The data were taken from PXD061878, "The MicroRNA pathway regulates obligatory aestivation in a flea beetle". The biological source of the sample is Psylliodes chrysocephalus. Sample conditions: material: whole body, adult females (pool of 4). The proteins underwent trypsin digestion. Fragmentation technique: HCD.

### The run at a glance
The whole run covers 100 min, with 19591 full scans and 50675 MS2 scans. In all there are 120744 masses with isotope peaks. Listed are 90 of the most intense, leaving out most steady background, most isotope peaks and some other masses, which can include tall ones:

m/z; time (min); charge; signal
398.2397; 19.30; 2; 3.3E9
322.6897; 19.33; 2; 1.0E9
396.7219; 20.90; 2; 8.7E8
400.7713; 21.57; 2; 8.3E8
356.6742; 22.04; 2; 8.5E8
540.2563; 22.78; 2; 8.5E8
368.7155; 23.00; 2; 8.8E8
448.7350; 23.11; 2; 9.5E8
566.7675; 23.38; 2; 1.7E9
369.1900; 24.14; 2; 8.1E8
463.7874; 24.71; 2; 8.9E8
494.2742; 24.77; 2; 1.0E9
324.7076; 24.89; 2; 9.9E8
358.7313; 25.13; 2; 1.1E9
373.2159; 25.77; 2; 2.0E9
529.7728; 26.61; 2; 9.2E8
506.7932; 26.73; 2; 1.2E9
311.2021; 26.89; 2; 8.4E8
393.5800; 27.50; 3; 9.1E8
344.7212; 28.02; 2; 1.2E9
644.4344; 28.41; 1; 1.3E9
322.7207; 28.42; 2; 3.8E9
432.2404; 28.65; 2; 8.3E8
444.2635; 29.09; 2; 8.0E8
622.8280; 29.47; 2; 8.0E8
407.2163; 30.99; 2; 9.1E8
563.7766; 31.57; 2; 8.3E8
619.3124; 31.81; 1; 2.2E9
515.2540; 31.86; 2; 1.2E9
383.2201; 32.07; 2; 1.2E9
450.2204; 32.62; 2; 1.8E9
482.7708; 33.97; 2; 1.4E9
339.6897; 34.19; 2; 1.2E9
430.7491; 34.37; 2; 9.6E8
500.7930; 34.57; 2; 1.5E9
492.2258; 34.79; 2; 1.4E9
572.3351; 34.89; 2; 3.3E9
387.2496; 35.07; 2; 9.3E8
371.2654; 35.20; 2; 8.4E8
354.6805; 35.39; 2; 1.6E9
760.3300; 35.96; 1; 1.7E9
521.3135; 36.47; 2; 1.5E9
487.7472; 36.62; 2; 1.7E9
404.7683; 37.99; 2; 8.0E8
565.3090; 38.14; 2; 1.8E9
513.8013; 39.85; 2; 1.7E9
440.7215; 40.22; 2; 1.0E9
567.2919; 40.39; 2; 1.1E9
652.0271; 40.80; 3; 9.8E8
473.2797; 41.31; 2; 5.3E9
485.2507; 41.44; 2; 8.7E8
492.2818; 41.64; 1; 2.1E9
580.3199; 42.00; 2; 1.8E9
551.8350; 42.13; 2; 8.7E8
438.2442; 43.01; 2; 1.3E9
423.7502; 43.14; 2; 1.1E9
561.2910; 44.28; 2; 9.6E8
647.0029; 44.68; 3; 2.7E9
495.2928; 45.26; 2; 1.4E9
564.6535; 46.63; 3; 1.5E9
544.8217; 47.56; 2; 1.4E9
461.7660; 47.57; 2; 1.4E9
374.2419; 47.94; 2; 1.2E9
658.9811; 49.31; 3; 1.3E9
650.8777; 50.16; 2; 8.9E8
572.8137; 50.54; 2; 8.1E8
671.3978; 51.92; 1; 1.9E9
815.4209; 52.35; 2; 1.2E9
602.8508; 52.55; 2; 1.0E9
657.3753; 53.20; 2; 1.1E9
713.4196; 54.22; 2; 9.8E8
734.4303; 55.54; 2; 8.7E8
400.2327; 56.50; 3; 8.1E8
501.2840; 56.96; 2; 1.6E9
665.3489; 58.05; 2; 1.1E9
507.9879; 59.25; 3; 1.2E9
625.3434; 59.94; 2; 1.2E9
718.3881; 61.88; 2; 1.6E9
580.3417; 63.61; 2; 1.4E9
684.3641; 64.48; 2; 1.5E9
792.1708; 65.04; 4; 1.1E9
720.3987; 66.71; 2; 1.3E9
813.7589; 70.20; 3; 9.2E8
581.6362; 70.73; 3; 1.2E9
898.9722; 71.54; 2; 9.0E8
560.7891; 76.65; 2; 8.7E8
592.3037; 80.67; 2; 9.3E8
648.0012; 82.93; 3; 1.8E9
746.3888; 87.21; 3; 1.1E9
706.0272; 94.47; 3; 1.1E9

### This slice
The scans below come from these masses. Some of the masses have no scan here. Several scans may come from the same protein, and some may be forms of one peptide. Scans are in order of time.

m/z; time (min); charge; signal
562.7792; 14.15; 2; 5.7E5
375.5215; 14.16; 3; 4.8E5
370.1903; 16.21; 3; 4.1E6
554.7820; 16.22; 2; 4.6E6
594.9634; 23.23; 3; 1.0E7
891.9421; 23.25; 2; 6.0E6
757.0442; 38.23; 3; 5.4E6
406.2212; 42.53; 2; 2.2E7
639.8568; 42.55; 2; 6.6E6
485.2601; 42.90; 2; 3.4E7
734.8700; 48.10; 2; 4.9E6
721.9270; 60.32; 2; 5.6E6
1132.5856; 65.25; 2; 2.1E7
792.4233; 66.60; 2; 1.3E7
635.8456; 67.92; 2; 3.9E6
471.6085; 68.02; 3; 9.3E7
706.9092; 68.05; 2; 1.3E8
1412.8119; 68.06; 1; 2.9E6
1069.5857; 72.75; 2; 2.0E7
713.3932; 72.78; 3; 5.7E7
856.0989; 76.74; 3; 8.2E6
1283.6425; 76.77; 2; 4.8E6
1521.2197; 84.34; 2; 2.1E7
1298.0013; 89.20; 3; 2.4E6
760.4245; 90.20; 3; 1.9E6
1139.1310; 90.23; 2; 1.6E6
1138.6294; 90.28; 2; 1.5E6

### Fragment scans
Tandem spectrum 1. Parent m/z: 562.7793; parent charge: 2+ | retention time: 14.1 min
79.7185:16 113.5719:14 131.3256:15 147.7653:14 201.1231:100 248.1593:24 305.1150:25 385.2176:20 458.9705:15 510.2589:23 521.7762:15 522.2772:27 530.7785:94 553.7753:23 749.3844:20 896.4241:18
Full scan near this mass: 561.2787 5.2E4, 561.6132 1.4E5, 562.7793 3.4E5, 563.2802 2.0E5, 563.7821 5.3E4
Assignment: DIM(+15.99)NIHHTK [very high, 98%]
Protein: Superoxide dismutase (PSYICH_LOCUS7452, A0A9P0CQ10)
Assigned peaks:
ion	m/z
a2	201.1231
precursor-CH4SO(2+)	530.7785
y4	522.2772
y2	248.1593
precursor-H2O(2+)	553.7753
y3	385.2176
y7	896.4241

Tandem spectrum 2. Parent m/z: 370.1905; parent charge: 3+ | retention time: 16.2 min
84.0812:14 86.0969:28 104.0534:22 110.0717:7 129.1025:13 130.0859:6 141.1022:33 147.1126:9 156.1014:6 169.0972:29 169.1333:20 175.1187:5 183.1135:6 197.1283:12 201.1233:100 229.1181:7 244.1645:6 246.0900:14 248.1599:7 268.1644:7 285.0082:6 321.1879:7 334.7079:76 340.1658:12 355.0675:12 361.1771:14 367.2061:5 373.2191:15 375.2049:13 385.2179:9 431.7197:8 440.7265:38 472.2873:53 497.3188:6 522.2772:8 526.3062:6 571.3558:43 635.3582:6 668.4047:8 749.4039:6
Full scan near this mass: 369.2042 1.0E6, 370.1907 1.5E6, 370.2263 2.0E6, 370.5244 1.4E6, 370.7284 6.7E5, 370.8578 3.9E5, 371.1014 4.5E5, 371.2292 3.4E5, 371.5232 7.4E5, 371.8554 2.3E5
Against scan 1, this peptide measures about 15.99 Da lighter. Shared peaks include that scan's y2, y3 and y4.
Assignment: DIMNIHHTK [very high, 99%]
Protein: Superoxide dismutase (PSYICH_LOCUS7452, A0A9P0CQ10)
Assigned peaks:
ion	m/z
a2	201.1233
y7(2+)	440.7265
Imm-L/I	86.0969
Imm-M	104.0534
Imm-K-NH3	84.0812
y6(2+)	375.2049
y1-H2O	129.1025
y3	385.2179
y1	147.1126
y4	522.2772
y7-H2O(2+)	431.7197
b2	229.1181
Imm-H	110.0717
y2	248.1599
y5	635.3582
y6	749.4039
y1-NH3	130.0859
y3-H2O	367.2061

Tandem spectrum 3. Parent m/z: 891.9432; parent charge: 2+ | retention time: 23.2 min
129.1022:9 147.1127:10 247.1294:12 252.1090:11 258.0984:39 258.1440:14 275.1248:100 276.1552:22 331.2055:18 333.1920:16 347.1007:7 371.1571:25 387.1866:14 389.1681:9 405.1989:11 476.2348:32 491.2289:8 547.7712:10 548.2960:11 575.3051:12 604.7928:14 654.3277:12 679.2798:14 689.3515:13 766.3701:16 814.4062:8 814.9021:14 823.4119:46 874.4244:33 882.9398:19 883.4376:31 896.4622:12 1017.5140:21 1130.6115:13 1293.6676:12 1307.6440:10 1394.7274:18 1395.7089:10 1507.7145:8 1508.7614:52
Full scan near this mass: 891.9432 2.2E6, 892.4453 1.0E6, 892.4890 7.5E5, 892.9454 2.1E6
Assignment: HHNTYITNLNVAEEK [very high, 99%]
Protein: Superoxide dismutase (PSYICH_LOCUS7452, A0A9P0CQ10)
Assigned peaks:
ion	m/z
b2	275.1248
y13	1508.7614
y14(2+)	823.4119
y4	476.2348
precursor-NH3(2+)	883.4376
b3-H2O	371.1571
y2	276.1552
y9	1017.5140
precursor-H2O(2+)	882.9398
y12	1394.7274
b6	766.3701
y2-H2O	258.1440
b10(2+)	604.7928
y14-NH3(2+)	814.9021
y3-H2O	387.1866
y6	689.3515
y10	1130.6115
y11	1293.6676
a2	247.1294
y5	575.3051
b11(2+)	654.3277
internal-HN	252.1090
y3	405.1989
y1	147.1127
b9(2+)	547.7712
b11	1307.6440
y1-H2O	129.1022
b3	389.1681
b13	1507.7145
y14-H2O(2+)	814.4062
b8(2+)	491.2289

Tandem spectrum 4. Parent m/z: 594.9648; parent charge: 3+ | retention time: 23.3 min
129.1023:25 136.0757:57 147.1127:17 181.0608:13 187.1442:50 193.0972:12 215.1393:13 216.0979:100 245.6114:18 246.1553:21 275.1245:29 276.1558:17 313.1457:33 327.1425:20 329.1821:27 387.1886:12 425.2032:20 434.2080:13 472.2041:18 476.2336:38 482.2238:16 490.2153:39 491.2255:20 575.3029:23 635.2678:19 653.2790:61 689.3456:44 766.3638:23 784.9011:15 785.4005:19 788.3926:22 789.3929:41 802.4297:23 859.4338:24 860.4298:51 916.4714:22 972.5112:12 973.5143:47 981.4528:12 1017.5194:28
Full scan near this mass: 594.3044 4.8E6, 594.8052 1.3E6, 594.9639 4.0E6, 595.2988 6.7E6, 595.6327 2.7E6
Same neutral mass as scan 3, at another charge and at about the same time. Recurring here: scan 3's b6, b8(2+), y1, y2, y4, y5, y6 and y9.
Assignment: HHNTYITNLNVAEEK [very high, 99%]
Protein: Superoxide dismutase (PSYICH_LOCUS7452, A0A9P0CQ10)
Assigned peaks:
ion	m/z
internal-NT	216.0979
b5	653.2790
Imm-Y	136.0757
internal-IT-CO	187.1442
y6	689.3456
b4	490.2153
y4	476.2336
b2	275.1245
y9	1017.5194
internal-ITN	329.1821
y1-H2O	129.1023
b6	766.3638
y5	575.3029
y7	802.4297
y8	916.4714
b7-H2O(2+)	425.2032
b5(2+)	327.1425
b8(2+)	491.2255
b5-H2O	635.2678
y7-NH3	785.4005
b4(2+)	245.6114
b4-H2O	472.2041
y2	276.1558
y1	147.1127
b8-H2O(2+)	482.2238
internal-IT	215.1393
b7(2+)	434.2080
b8	981.4528
y3-H2O	387.1886

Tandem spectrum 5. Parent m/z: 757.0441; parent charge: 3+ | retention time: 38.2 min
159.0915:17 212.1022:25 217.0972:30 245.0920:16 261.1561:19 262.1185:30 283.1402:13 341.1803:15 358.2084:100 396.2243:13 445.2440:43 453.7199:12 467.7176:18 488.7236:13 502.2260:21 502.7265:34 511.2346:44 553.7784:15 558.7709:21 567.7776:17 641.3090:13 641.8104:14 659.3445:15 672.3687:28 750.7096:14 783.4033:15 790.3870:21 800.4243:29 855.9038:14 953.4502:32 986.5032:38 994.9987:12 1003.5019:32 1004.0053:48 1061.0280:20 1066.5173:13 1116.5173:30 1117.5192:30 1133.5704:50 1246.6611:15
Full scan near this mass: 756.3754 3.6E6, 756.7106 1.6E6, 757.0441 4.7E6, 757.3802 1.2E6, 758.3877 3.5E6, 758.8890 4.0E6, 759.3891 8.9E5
Assignment: FNGGGHLNHSIFWQNLSPNK with an M+2 precursor [very high, 99%]
Protein: Superoxide dismutase (PSYICH_LOCUS7452, A0A9P0CQ10)
Assigned peaks:
ion	m/z
y3	358.2084
y9	1133.5704
y18(2+)+i	1004.0053
b10(2+)	511.2346
y4	445.2440
y8	986.5032
b10-NH3(2+)	502.7265
y18(2+)	1003.5019
b11-NH3	1117.5192
b2	262.1185
y7	800.4243
y6	672.3687
internal-PN	212.1022
b10-H2O(2+)	502.2260
b11-H2O(2+)	558.7709
y2	261.1561
b9(2+)	467.7176
Imm-W	159.0915
b11(2+)	567.7776
b2-NH3	245.0920
y7-NH3	783.4033
y10	1246.6611
y3-NH3	341.1803
b12(2+)+i	641.8104
precursor-NH3(3+)	750.7096
b12(2+)	641.3090

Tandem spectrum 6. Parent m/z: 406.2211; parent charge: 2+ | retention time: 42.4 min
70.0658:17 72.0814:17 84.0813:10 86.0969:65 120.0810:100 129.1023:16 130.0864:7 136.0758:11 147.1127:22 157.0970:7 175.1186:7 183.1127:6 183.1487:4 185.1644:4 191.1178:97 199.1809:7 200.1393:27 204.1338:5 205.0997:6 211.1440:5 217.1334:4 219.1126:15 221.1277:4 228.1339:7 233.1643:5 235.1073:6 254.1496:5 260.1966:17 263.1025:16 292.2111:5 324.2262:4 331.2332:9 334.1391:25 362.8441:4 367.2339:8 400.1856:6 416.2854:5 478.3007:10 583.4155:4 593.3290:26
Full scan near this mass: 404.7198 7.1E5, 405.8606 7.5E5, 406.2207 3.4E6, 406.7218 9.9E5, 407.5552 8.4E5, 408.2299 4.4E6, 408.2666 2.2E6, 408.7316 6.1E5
Assignment: AFDFALK [very high, 99%]
Protein: Cytochrome c oxidase assembly factor 7 homolog (PSYICH_LOCUS3536, A0A9P0G6V5)
Assigned peaks:
ion	m/z
Imm-F	120.0810
a2	191.1178
Imm-L/I	86.0969
y5	593.3290
b3	334.1391
y1	147.1127
y2	260.1966
y1-H2O	129.1023
internal-FD	263.1025
b2	219.1126
y4	478.3007
Imm-K-NH3	84.0813
y3	331.2332
y1-NH3	130.0864
internal-FD-CO	235.1073

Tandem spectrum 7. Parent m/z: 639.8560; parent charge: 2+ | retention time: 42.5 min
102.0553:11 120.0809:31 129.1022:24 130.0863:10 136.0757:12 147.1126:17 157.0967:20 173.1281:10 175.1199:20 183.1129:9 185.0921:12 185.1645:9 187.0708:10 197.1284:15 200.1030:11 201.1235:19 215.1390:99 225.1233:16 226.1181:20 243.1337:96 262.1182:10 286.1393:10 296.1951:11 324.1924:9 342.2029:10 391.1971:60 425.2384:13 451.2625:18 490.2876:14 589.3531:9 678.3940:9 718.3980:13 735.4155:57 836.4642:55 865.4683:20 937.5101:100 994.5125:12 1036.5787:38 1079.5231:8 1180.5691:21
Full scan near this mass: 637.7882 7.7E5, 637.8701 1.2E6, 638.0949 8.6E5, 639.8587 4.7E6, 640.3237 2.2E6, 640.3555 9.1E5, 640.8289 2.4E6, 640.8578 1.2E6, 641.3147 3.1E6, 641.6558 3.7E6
Assignment: ELVTTGNIYLR [very high, 99%]
Protein: Cysteine--tRNA ligase, cytoplasmic (PSYICH_LOCUS14905, A0A9P0D4Q2)
Assigned peaks:
ion	m/z
y8	937.5101
a2	215.1390
b2	243.1337
internal-NIY	391.1971
y6	735.4155
y7	836.4642
y9	1036.5787
y1	175.1199
internal-VT	201.1235
y3	451.2625
b2-H2O	225.1233
b4-H2O	425.2384
Imm-Y	136.0757
a1	102.0553
internal-VT-CO	173.1281
b3	342.2029
y5	678.3940
b3-H2O	324.1924
internal-VT-H2O	183.1129
Likely also present: VGEEFEVTIEK (2+, m/z 640.33): y1 147.1126, b2 157.0967, b3 286.1393, y4 490.2876, y5 589.3531, y6 718.3980, y7 865.4683, y8 994.5125, y10 1180.5691

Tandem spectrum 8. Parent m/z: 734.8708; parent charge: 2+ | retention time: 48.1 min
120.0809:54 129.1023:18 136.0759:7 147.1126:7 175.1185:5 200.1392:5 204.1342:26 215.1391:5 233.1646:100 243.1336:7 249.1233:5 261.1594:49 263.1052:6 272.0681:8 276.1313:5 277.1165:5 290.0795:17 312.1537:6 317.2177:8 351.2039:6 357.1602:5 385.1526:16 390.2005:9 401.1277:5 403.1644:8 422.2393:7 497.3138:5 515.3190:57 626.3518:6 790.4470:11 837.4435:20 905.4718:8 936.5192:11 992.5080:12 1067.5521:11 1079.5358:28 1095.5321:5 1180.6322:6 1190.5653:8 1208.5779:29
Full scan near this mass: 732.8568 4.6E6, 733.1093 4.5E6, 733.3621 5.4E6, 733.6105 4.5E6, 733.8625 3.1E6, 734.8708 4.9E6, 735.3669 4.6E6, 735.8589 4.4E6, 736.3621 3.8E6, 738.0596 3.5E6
Assignment: FLESSDFQPTIGK [very high, 99%]
Protein: Serine/threonine protein phosphatase 2A regulatory subunit (PSYICH_LOCUS8199, A0A9P0D0I6)
Assigned peaks:
ion	m/z
a2	233.1646
y5	515.3190
Imm-F	120.0809
b2	261.1594
y11	1208.5779
y10	1079.5358
y2	204.1342
y1-H2O	129.1023
y9	992.5080
y7	790.4470
b3	390.2005
y8	905.4718
y11-H2O	1190.5653
y3	317.2177
y1	147.1126
internal-LE	243.1336
y6-NH3	626.3518
internal-TI	215.1391
Likely also present: EC(+57.02)IMVTSGAVAFGK (2+, m/z 735.36): b2 290.0795, y3 351.2039, b3 403.1644, y4 422.2393, y9 837.4435, y10 936.5192, y11 1067.5521, y12 1180.6322

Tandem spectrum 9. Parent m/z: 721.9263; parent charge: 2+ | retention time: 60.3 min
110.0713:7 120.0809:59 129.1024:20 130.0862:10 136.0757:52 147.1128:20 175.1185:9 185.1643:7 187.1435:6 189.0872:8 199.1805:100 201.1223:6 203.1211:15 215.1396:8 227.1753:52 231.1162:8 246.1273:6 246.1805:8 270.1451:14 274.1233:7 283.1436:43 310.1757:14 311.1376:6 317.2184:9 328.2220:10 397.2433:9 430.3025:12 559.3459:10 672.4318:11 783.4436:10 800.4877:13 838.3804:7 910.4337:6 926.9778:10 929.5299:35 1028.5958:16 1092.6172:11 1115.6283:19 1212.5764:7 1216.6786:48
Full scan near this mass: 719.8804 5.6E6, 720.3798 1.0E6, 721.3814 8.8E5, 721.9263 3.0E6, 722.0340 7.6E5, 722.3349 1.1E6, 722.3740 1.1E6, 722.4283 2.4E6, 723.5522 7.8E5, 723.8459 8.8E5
Assignment: LITSVEQLELAVK [very high, 99%]
Protein: Cysteine--tRNA ligase, cytoplasmic (PSYICH_LOCUS14905, A0A9P0D4Q2)
Assigned peaks:
ion	m/z
a2	199.1805
b2	227.1753
y11	1216.6786
y8	929.5299
y1	147.1128
y1-H2O	129.1024
y10	1115.6283
y9	1028.5958
y7	800.4877
y4	430.3025
y6	672.4318
b3	328.2220
y1-NH3	130.0862
y5	559.3459
y3	317.2184
b4-H2O	397.2433
internal-TS	189.0872
internal-IT	215.1396
y2	246.1805
internal-IT-CO	187.1435

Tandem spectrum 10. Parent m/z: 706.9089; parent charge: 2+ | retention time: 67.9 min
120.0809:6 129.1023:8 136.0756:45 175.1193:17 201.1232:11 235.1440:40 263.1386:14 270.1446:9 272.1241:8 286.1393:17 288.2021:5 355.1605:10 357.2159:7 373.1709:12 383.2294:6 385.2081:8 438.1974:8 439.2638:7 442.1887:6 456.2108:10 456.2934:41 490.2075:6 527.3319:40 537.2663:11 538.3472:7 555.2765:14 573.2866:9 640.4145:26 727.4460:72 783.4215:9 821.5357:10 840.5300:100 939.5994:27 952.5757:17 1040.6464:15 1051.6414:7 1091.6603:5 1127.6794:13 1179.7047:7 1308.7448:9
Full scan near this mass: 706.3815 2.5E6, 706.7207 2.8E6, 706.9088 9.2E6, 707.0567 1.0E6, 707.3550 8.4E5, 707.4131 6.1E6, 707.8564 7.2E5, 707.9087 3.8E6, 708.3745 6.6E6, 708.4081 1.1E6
Assignment: GDISTVISLAPALR [very high, 99%]
Protein: Superoxide dismutase (PSYICH_LOCUS7452, A0A9P0CQ10)
Assigned peaks:
ion	m/z
y8	840.5300
y7	727.4460
y4	456.2934
y5	527.3319
y9	939.5994
y6	640.4145
b3	286.1393
y1	175.1193
y10	1040.6464
b6-H2O	555.2765
y11	1127.6794
b4	373.1709
internal-IS	201.1232
b4-H2O	355.1605
b5-H2O	456.2108
b6	573.2866
y4-NH3	439.2638
y2	288.2021

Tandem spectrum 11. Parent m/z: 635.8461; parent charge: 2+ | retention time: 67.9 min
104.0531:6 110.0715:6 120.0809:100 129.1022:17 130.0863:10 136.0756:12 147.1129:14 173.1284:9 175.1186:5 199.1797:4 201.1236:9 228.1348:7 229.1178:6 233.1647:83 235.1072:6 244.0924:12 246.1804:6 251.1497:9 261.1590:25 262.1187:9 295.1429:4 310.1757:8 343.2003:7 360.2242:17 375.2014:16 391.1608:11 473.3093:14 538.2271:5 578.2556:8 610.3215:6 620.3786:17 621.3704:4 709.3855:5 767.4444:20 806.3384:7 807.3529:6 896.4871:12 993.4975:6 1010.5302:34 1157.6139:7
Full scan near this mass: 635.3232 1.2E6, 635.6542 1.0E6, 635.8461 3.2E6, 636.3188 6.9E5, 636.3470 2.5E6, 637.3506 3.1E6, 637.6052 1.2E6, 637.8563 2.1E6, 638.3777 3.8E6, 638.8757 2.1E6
Assignment: LFNEFFLNVK [very high, 99%]
Protein: Cysteine--tRNA ligase, cytoplasmic (PSYICH_LOCUS14905, A0A9P0D4Q2)
Assigned peaks:
ion	m/z
Imm-F	120.0809
a2	233.1647
y8	1010.5302
b2	261.1590
y6	767.4444
y1-H2O	129.1022
y5	620.3786
y3	360.2242
b3	375.2014
y1	147.1129
y4	473.3093
internal-NE	244.0924
y7	896.4871
internal-FNE	391.1608
y1-NH3	130.0863
internal-FN	262.1187
internal-LN	228.1348
y9	1157.6139
y3-NH3	343.2003
y8-NH3	993.4975
y2	246.1804
internal-FNEF	538.2271
internal-FF	295.1429

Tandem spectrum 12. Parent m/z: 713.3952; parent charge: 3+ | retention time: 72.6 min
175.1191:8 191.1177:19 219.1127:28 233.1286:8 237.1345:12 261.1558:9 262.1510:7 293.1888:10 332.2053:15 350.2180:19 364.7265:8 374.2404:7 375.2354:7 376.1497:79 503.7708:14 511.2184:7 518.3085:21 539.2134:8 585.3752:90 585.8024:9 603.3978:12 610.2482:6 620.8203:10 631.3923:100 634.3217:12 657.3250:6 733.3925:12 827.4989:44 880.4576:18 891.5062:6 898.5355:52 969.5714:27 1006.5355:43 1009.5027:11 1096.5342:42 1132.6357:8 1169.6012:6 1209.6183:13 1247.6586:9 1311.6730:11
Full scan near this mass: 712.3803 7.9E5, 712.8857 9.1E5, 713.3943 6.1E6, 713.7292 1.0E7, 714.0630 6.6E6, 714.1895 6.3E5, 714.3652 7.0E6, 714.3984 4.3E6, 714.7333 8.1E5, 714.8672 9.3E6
Assignment: HVLPALPYDYAALEPIISR [very high, 99%]
Protein: Superoxide dismutase (PSYICH_LOCUS7452, A0A9P0CQ10)
Assigned peaks:
ion	m/z
b6	631.3923
y5	585.3752
internal-PYD	376.1497
y8	898.5355
y7	827.4989
b9	1006.5355
y9	969.5714
b5	518.3085
b3	350.2180
b3-H2O	332.2053
b9(2+)	503.7708
a6	603.3978
b2	237.1345
b12	1311.6730
b11(2+)	620.8203
y5(2+)	293.1888
y11	1247.6586
b7(2+)	364.7265
internal-PYDY	539.2134
y10	1132.6357
y1	175.1191
y2	262.1510
y3	375.2354
b10	1169.6012
internal-PYDYA	610.2482
internal-PALPYD	657.3250
b8	891.5062

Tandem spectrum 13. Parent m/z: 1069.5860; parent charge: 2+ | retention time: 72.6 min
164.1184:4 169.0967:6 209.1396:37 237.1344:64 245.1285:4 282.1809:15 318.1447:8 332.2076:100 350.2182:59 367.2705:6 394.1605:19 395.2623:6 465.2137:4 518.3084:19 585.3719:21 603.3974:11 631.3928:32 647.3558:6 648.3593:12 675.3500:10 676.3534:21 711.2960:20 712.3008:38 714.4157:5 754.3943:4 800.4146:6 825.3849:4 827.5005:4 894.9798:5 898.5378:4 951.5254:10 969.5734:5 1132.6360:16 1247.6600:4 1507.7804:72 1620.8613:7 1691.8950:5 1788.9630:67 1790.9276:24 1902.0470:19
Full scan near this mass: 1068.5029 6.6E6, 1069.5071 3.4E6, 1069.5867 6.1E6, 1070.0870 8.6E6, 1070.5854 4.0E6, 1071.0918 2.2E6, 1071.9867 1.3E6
Same neutral mass as scan 12, at another charge and at about the same time. The peaks in common include scan 12's b5, b6, y5, y7, y8, y9, y10 and y11.
Assignment: HVLPALPYDYAALEPIISR [very high, 99%]
Protein: Superoxide dismutase (PSYICH_LOCUS7452, A0A9P0CQ10)
Assigned peaks:
ion	m/z
b3-H2O	332.2076
y13	1507.7804
y16	1788.9630
b2	237.1344
b3	350.2182
a2	209.1396
b6	631.3928
y5	585.3719
y17	1902.0470
b5	518.3084
y10	1132.6360
internal-LPA	282.1809
a6	603.3974
y17(2+)	951.5254
y14	1620.8613
internal-PA	169.0967
internal-LPAL	395.2623
y16(2+)	894.9798
y6	714.4157
y9	969.5734
y15	1691.8950
y8	898.5378
y13(2+)	754.3943
y11	1247.6600
y7	827.5005

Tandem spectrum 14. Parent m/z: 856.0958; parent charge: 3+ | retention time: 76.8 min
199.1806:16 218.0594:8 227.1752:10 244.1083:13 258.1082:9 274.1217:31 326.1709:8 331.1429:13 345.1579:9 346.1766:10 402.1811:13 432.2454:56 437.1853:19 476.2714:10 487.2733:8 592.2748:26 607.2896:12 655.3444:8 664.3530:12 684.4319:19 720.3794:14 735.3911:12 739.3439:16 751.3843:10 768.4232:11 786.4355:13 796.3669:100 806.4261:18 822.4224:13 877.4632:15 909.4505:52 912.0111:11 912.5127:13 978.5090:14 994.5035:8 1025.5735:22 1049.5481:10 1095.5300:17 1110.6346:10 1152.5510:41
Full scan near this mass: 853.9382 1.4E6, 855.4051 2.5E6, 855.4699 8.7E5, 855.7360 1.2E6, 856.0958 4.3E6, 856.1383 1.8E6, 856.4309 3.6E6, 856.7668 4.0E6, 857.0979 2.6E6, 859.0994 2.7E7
Assignment: LLSAQTTAIQGSGWGWLGFC(+57.02)PTSK [high, 90%]
Protein: Superoxide dismutase (PSYICH_LOCUS7452, A0A9P0CQ10)
Assigned peaks:
ion	m/z
y7	796.3669
y4	432.2454
y8	909.4505
y10	1152.5510
y5	592.2748
y9	1095.5300
y6	739.3439
a2	199.1806
internal-SGW	331.1429
b8	786.4355
internal-GW	244.1083
b8-H2O	768.4232
b2	227.1752

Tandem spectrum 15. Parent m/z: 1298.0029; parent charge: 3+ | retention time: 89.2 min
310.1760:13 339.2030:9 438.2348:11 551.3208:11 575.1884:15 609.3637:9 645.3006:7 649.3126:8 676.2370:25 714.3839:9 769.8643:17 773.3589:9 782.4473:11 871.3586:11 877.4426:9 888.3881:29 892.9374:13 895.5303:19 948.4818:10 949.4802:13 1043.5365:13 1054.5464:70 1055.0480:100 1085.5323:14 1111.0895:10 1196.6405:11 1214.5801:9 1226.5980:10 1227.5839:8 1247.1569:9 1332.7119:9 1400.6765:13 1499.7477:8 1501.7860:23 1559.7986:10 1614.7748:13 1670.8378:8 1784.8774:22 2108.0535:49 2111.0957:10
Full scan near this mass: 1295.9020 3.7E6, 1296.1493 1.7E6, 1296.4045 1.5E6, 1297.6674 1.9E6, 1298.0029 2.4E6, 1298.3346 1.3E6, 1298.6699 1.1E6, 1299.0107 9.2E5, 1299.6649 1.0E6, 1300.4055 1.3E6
Assignment: IVTC(+57.02)GNQDPLQATTGLIPLLGIDVWEHAYYLQYK with an M+2 precursor [very high, 99%]
Protein: Superoxide dismutase (PSYICH_LOCUS7452, A0A9P0CQ10)
Assigned peaks:
ion	m/z
y17(2+)+i	1055.0480
y17(2+)	1054.5464
y17	2108.0535
b8	888.3881
y26(2+)	1501.7860
y14	1784.8774
y8	1085.5323
y12	1614.7748
y14(2+)	892.9374
y15(2+)	949.4802
y10	1400.6765
y2	310.1760
b8-NH3	871.3586
y4	551.3208
y3	438.2348
b11	1226.5980
y7	948.4818
y18(2+)	1111.0895
y6	877.4426
internal-PLQ	339.2030
y5	714.3839
y23(2+)	1332.7119
internal-PLLGID	609.3637
b7	773.3589
y9	1214.5801
y11	1499.7477
b6	645.3006

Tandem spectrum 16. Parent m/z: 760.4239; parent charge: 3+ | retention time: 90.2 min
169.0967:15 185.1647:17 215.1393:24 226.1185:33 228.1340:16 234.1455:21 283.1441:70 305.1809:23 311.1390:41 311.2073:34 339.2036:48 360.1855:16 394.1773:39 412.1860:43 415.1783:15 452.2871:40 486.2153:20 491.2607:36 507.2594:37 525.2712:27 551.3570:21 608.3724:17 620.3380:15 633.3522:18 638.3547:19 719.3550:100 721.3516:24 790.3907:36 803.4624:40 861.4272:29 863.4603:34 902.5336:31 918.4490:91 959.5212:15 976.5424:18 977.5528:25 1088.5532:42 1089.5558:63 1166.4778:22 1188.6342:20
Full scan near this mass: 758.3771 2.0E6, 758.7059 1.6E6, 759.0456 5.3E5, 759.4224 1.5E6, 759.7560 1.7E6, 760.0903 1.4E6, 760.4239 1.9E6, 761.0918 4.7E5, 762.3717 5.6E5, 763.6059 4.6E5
Assignment: FYTLIPAGILVGIGAAPMWASK with an M+3 precursor [very high, 99%]
Protein: UNC93-like protein (PSYICH_LOCUS305, A0A9P0G6X7)
Assigned peaks:
ion	m/z
y6	719.3550
y9	918.4490
a2	283.1441
y11+i	1089.5558
internal-IPAG	339.2036
b3	412.1860
y11	1088.5532
b2	311.1390
internal-PAGIL	452.2871
b3-H2O	394.1773
b4-H2O	507.2594
y4	491.2607
y7	790.3907
b8	863.4603
internal-PAG	226.1185
y8	861.4272
b4	525.2712
b9+i	977.5528
internal-TL	215.1393
y3	305.1809
internal-PAGILV	551.3570
y2	234.1455
internal-APMW	486.2153
b5	638.3547
b9	976.5424
internal-GIG	228.1340
internal-PA	169.0967
internal-PMW	415.1783
b5-H2O	620.3380

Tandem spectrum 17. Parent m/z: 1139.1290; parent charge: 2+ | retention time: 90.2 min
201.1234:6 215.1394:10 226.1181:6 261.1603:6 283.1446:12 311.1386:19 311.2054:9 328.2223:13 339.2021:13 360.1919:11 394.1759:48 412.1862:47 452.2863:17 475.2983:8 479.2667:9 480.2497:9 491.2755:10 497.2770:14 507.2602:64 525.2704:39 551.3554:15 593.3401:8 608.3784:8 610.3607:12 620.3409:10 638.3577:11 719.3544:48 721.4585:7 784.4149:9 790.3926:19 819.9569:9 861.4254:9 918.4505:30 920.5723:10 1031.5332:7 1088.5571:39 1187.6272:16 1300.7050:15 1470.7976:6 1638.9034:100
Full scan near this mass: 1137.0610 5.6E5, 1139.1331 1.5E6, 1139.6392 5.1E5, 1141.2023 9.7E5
Assignment: FYTLIPAGILVGIGAAPMWASK with an M+1 precursor [very high, 99%]
Protein: UNC93-like protein (PSYICH_LOCUS305, A0A9P0G6X7)
Assigned peaks:
ion	m/z
y17	1638.9034
b4-H2O	507.2602
b3-H2O	394.1759
y6	719.3544
b3	412.1862
b4	525.2704
y11	1088.5571
y9	918.4505
b2	311.1386
y7	790.3926
internal-PAGIL	452.2863
y12	1187.6272
internal-PAGILV	551.3554
y13	1300.7050
a4	497.2770
internal-TLI	328.2223
internal-IPAG	339.2021
a5	610.3607
a2	283.1446
b5	638.3577
internal-TL	215.1394
b5-H2O	620.3409
y17(2+)	819.9569
y8	861.4254
y10	1031.5332
internal-PAG	226.1181

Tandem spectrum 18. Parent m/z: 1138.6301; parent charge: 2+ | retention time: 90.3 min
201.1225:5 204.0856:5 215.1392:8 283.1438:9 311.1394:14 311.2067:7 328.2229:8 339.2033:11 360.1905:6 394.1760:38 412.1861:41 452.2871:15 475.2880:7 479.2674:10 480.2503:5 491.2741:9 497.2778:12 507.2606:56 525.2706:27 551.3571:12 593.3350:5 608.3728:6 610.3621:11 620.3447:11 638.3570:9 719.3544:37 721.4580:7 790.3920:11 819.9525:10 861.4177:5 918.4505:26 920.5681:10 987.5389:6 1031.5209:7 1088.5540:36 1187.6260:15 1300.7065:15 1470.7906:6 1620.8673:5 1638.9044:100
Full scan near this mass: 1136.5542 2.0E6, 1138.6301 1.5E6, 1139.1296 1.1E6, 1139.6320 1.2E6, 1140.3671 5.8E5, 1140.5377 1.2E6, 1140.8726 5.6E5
Assignment: FYTLIPAGILVGIGAAPMWASK [very high, 99%]
Protein: UNC93-like protein (PSYICH_LOCUS305, A0A9P0G6X7)
Assigned peaks:
ion	m/z
y17	1638.9044
b4-H2O	507.2606
b3	412.1861
b3-H2O	394.1760
y6	719.3544
y11	1088.5540
b4	525.2706
y9	918.4505
y13	1300.7065
internal-PAGIL	452.2871
y12	1187.6260
b2	311.1394
internal-PAGILV	551.3571
a4	497.2778
a5	610.3621
internal-IPAG	339.2033
y7	790.3920
b5-H2O	620.3447
y17(2+)	819.9525
a2	283.1438
b5	638.3570
internal-TLI	328.2229
internal-TL	215.1392

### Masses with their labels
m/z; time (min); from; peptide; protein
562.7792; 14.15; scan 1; DIM(+15.99)NIHHTK; Superoxide dismutase (A0A9P0CQ10)
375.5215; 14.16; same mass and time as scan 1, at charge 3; DIM(+15.99)NIHHTK; Superoxide dismutase (A0A9P0CQ10)
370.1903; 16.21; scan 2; DIMNIHHTK; Superoxide dismutase (A0A9P0CQ10)
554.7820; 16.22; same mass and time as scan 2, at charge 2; DIMNIHHTK; Superoxide dismutase (A0A9P0CQ10)
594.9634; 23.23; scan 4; HHNTYITNLNVAEEK; Superoxide dismutase (A0A9P0CQ10)
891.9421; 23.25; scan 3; HHNTYITNLNVAEEK; Superoxide dismutase (A0A9P0CQ10)
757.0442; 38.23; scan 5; FNGGGHLNHSIFWQNLSPNK with an M+2 precursor; Superoxide dismutase (A0A9P0CQ10)
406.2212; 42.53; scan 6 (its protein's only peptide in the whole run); AFDFALK; Cytochrome c oxidase assembly factor 7 homolog (A0A9P0G6V5) (rests on one peptide)
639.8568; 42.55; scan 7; ELVTTGNIYLR; Cysteine--tRNA ligase, cytoplasmic (A0A9P0D4Q2)
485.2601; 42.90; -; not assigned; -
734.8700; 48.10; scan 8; FLESSDFQPTIGK; Serine/threonine protein phosphatase 2A regulatory subunit (A0A9P0D0I6)
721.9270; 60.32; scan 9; LITSVEQLELAVK; Cysteine--tRNA ligase, cytoplasmic (A0A9P0D4Q2)
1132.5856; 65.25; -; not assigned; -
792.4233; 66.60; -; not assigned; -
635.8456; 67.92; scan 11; LFNEFFLNVK; Cysteine--tRNA ligase, cytoplasmic (A0A9P0D4Q2)
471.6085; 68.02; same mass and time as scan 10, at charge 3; GDISTVISLAPALR; Superoxide dismutase (A0A9P0CQ10)
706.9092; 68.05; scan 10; GDISTVISLAPALR; Superoxide dismutase (A0A9P0CQ10)
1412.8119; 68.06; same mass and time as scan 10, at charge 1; GDISTVISLAPALR; Superoxide dismutase (A0A9P0CQ10)
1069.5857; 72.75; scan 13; HVLPALPYDYAALEPIISR; Superoxide dismutase (A0A9P0CQ10)
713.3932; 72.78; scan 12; HVLPALPYDYAALEPIISR; Superoxide dismutase (A0A9P0CQ10)
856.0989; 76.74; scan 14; LLSAQTTAIQGSGWGWLGFC(+57.02)PTSK; Superoxide dismutase (A0A9P0CQ10)
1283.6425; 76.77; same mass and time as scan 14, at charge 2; LLSAQTTAIQGSGWGWLGFC(+57.02)PTSK; Superoxide dismutase (A0A9P0CQ10)
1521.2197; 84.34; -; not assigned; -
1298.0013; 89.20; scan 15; IVTC(+57.02)GNQDPLQATTGLIPLLGIDVWEHAYYLQYK with an M+2 precursor; Superoxide dismutase (A0A9P0CQ10)
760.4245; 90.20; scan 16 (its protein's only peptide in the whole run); FYTLIPAGILVGIGAAPMWASK with an M+3 precursor; UNC93-like protein (A0A9P0G6X7) (rests on one peptide)
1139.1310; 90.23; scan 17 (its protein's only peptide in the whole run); FYTLIPAGILVGIGAAPMWASK with an M+1 precursor; UNC93-like protein (A0A9P0G6X7) (rests on one peptide)
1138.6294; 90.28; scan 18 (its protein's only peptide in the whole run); FYTLIPAGILVGIGAAPMWASK; UNC93-like protein (A0A9P0G6X7) (rests on one peptide)

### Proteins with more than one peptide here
- Scans 1, 2, 3, 4, 5, 10, 12, 13, 14 and 15: 7 peptides of Superoxide dismutase (PSYICH_LOCUS7452, A0A9P0CQ10). These scans cover residues 21-63, 71-104, 128-151 and 155-188 of its 216 residues.
- Scans 7, 9 and 11: 3 peptides of Cysteine--tRNA ligase, cytoplasmic (PSYICH_LOCUS14905, A0A9P0D4Q2). These scans cover residues 150-162, 447-456 and 511-521 of its 731 residues.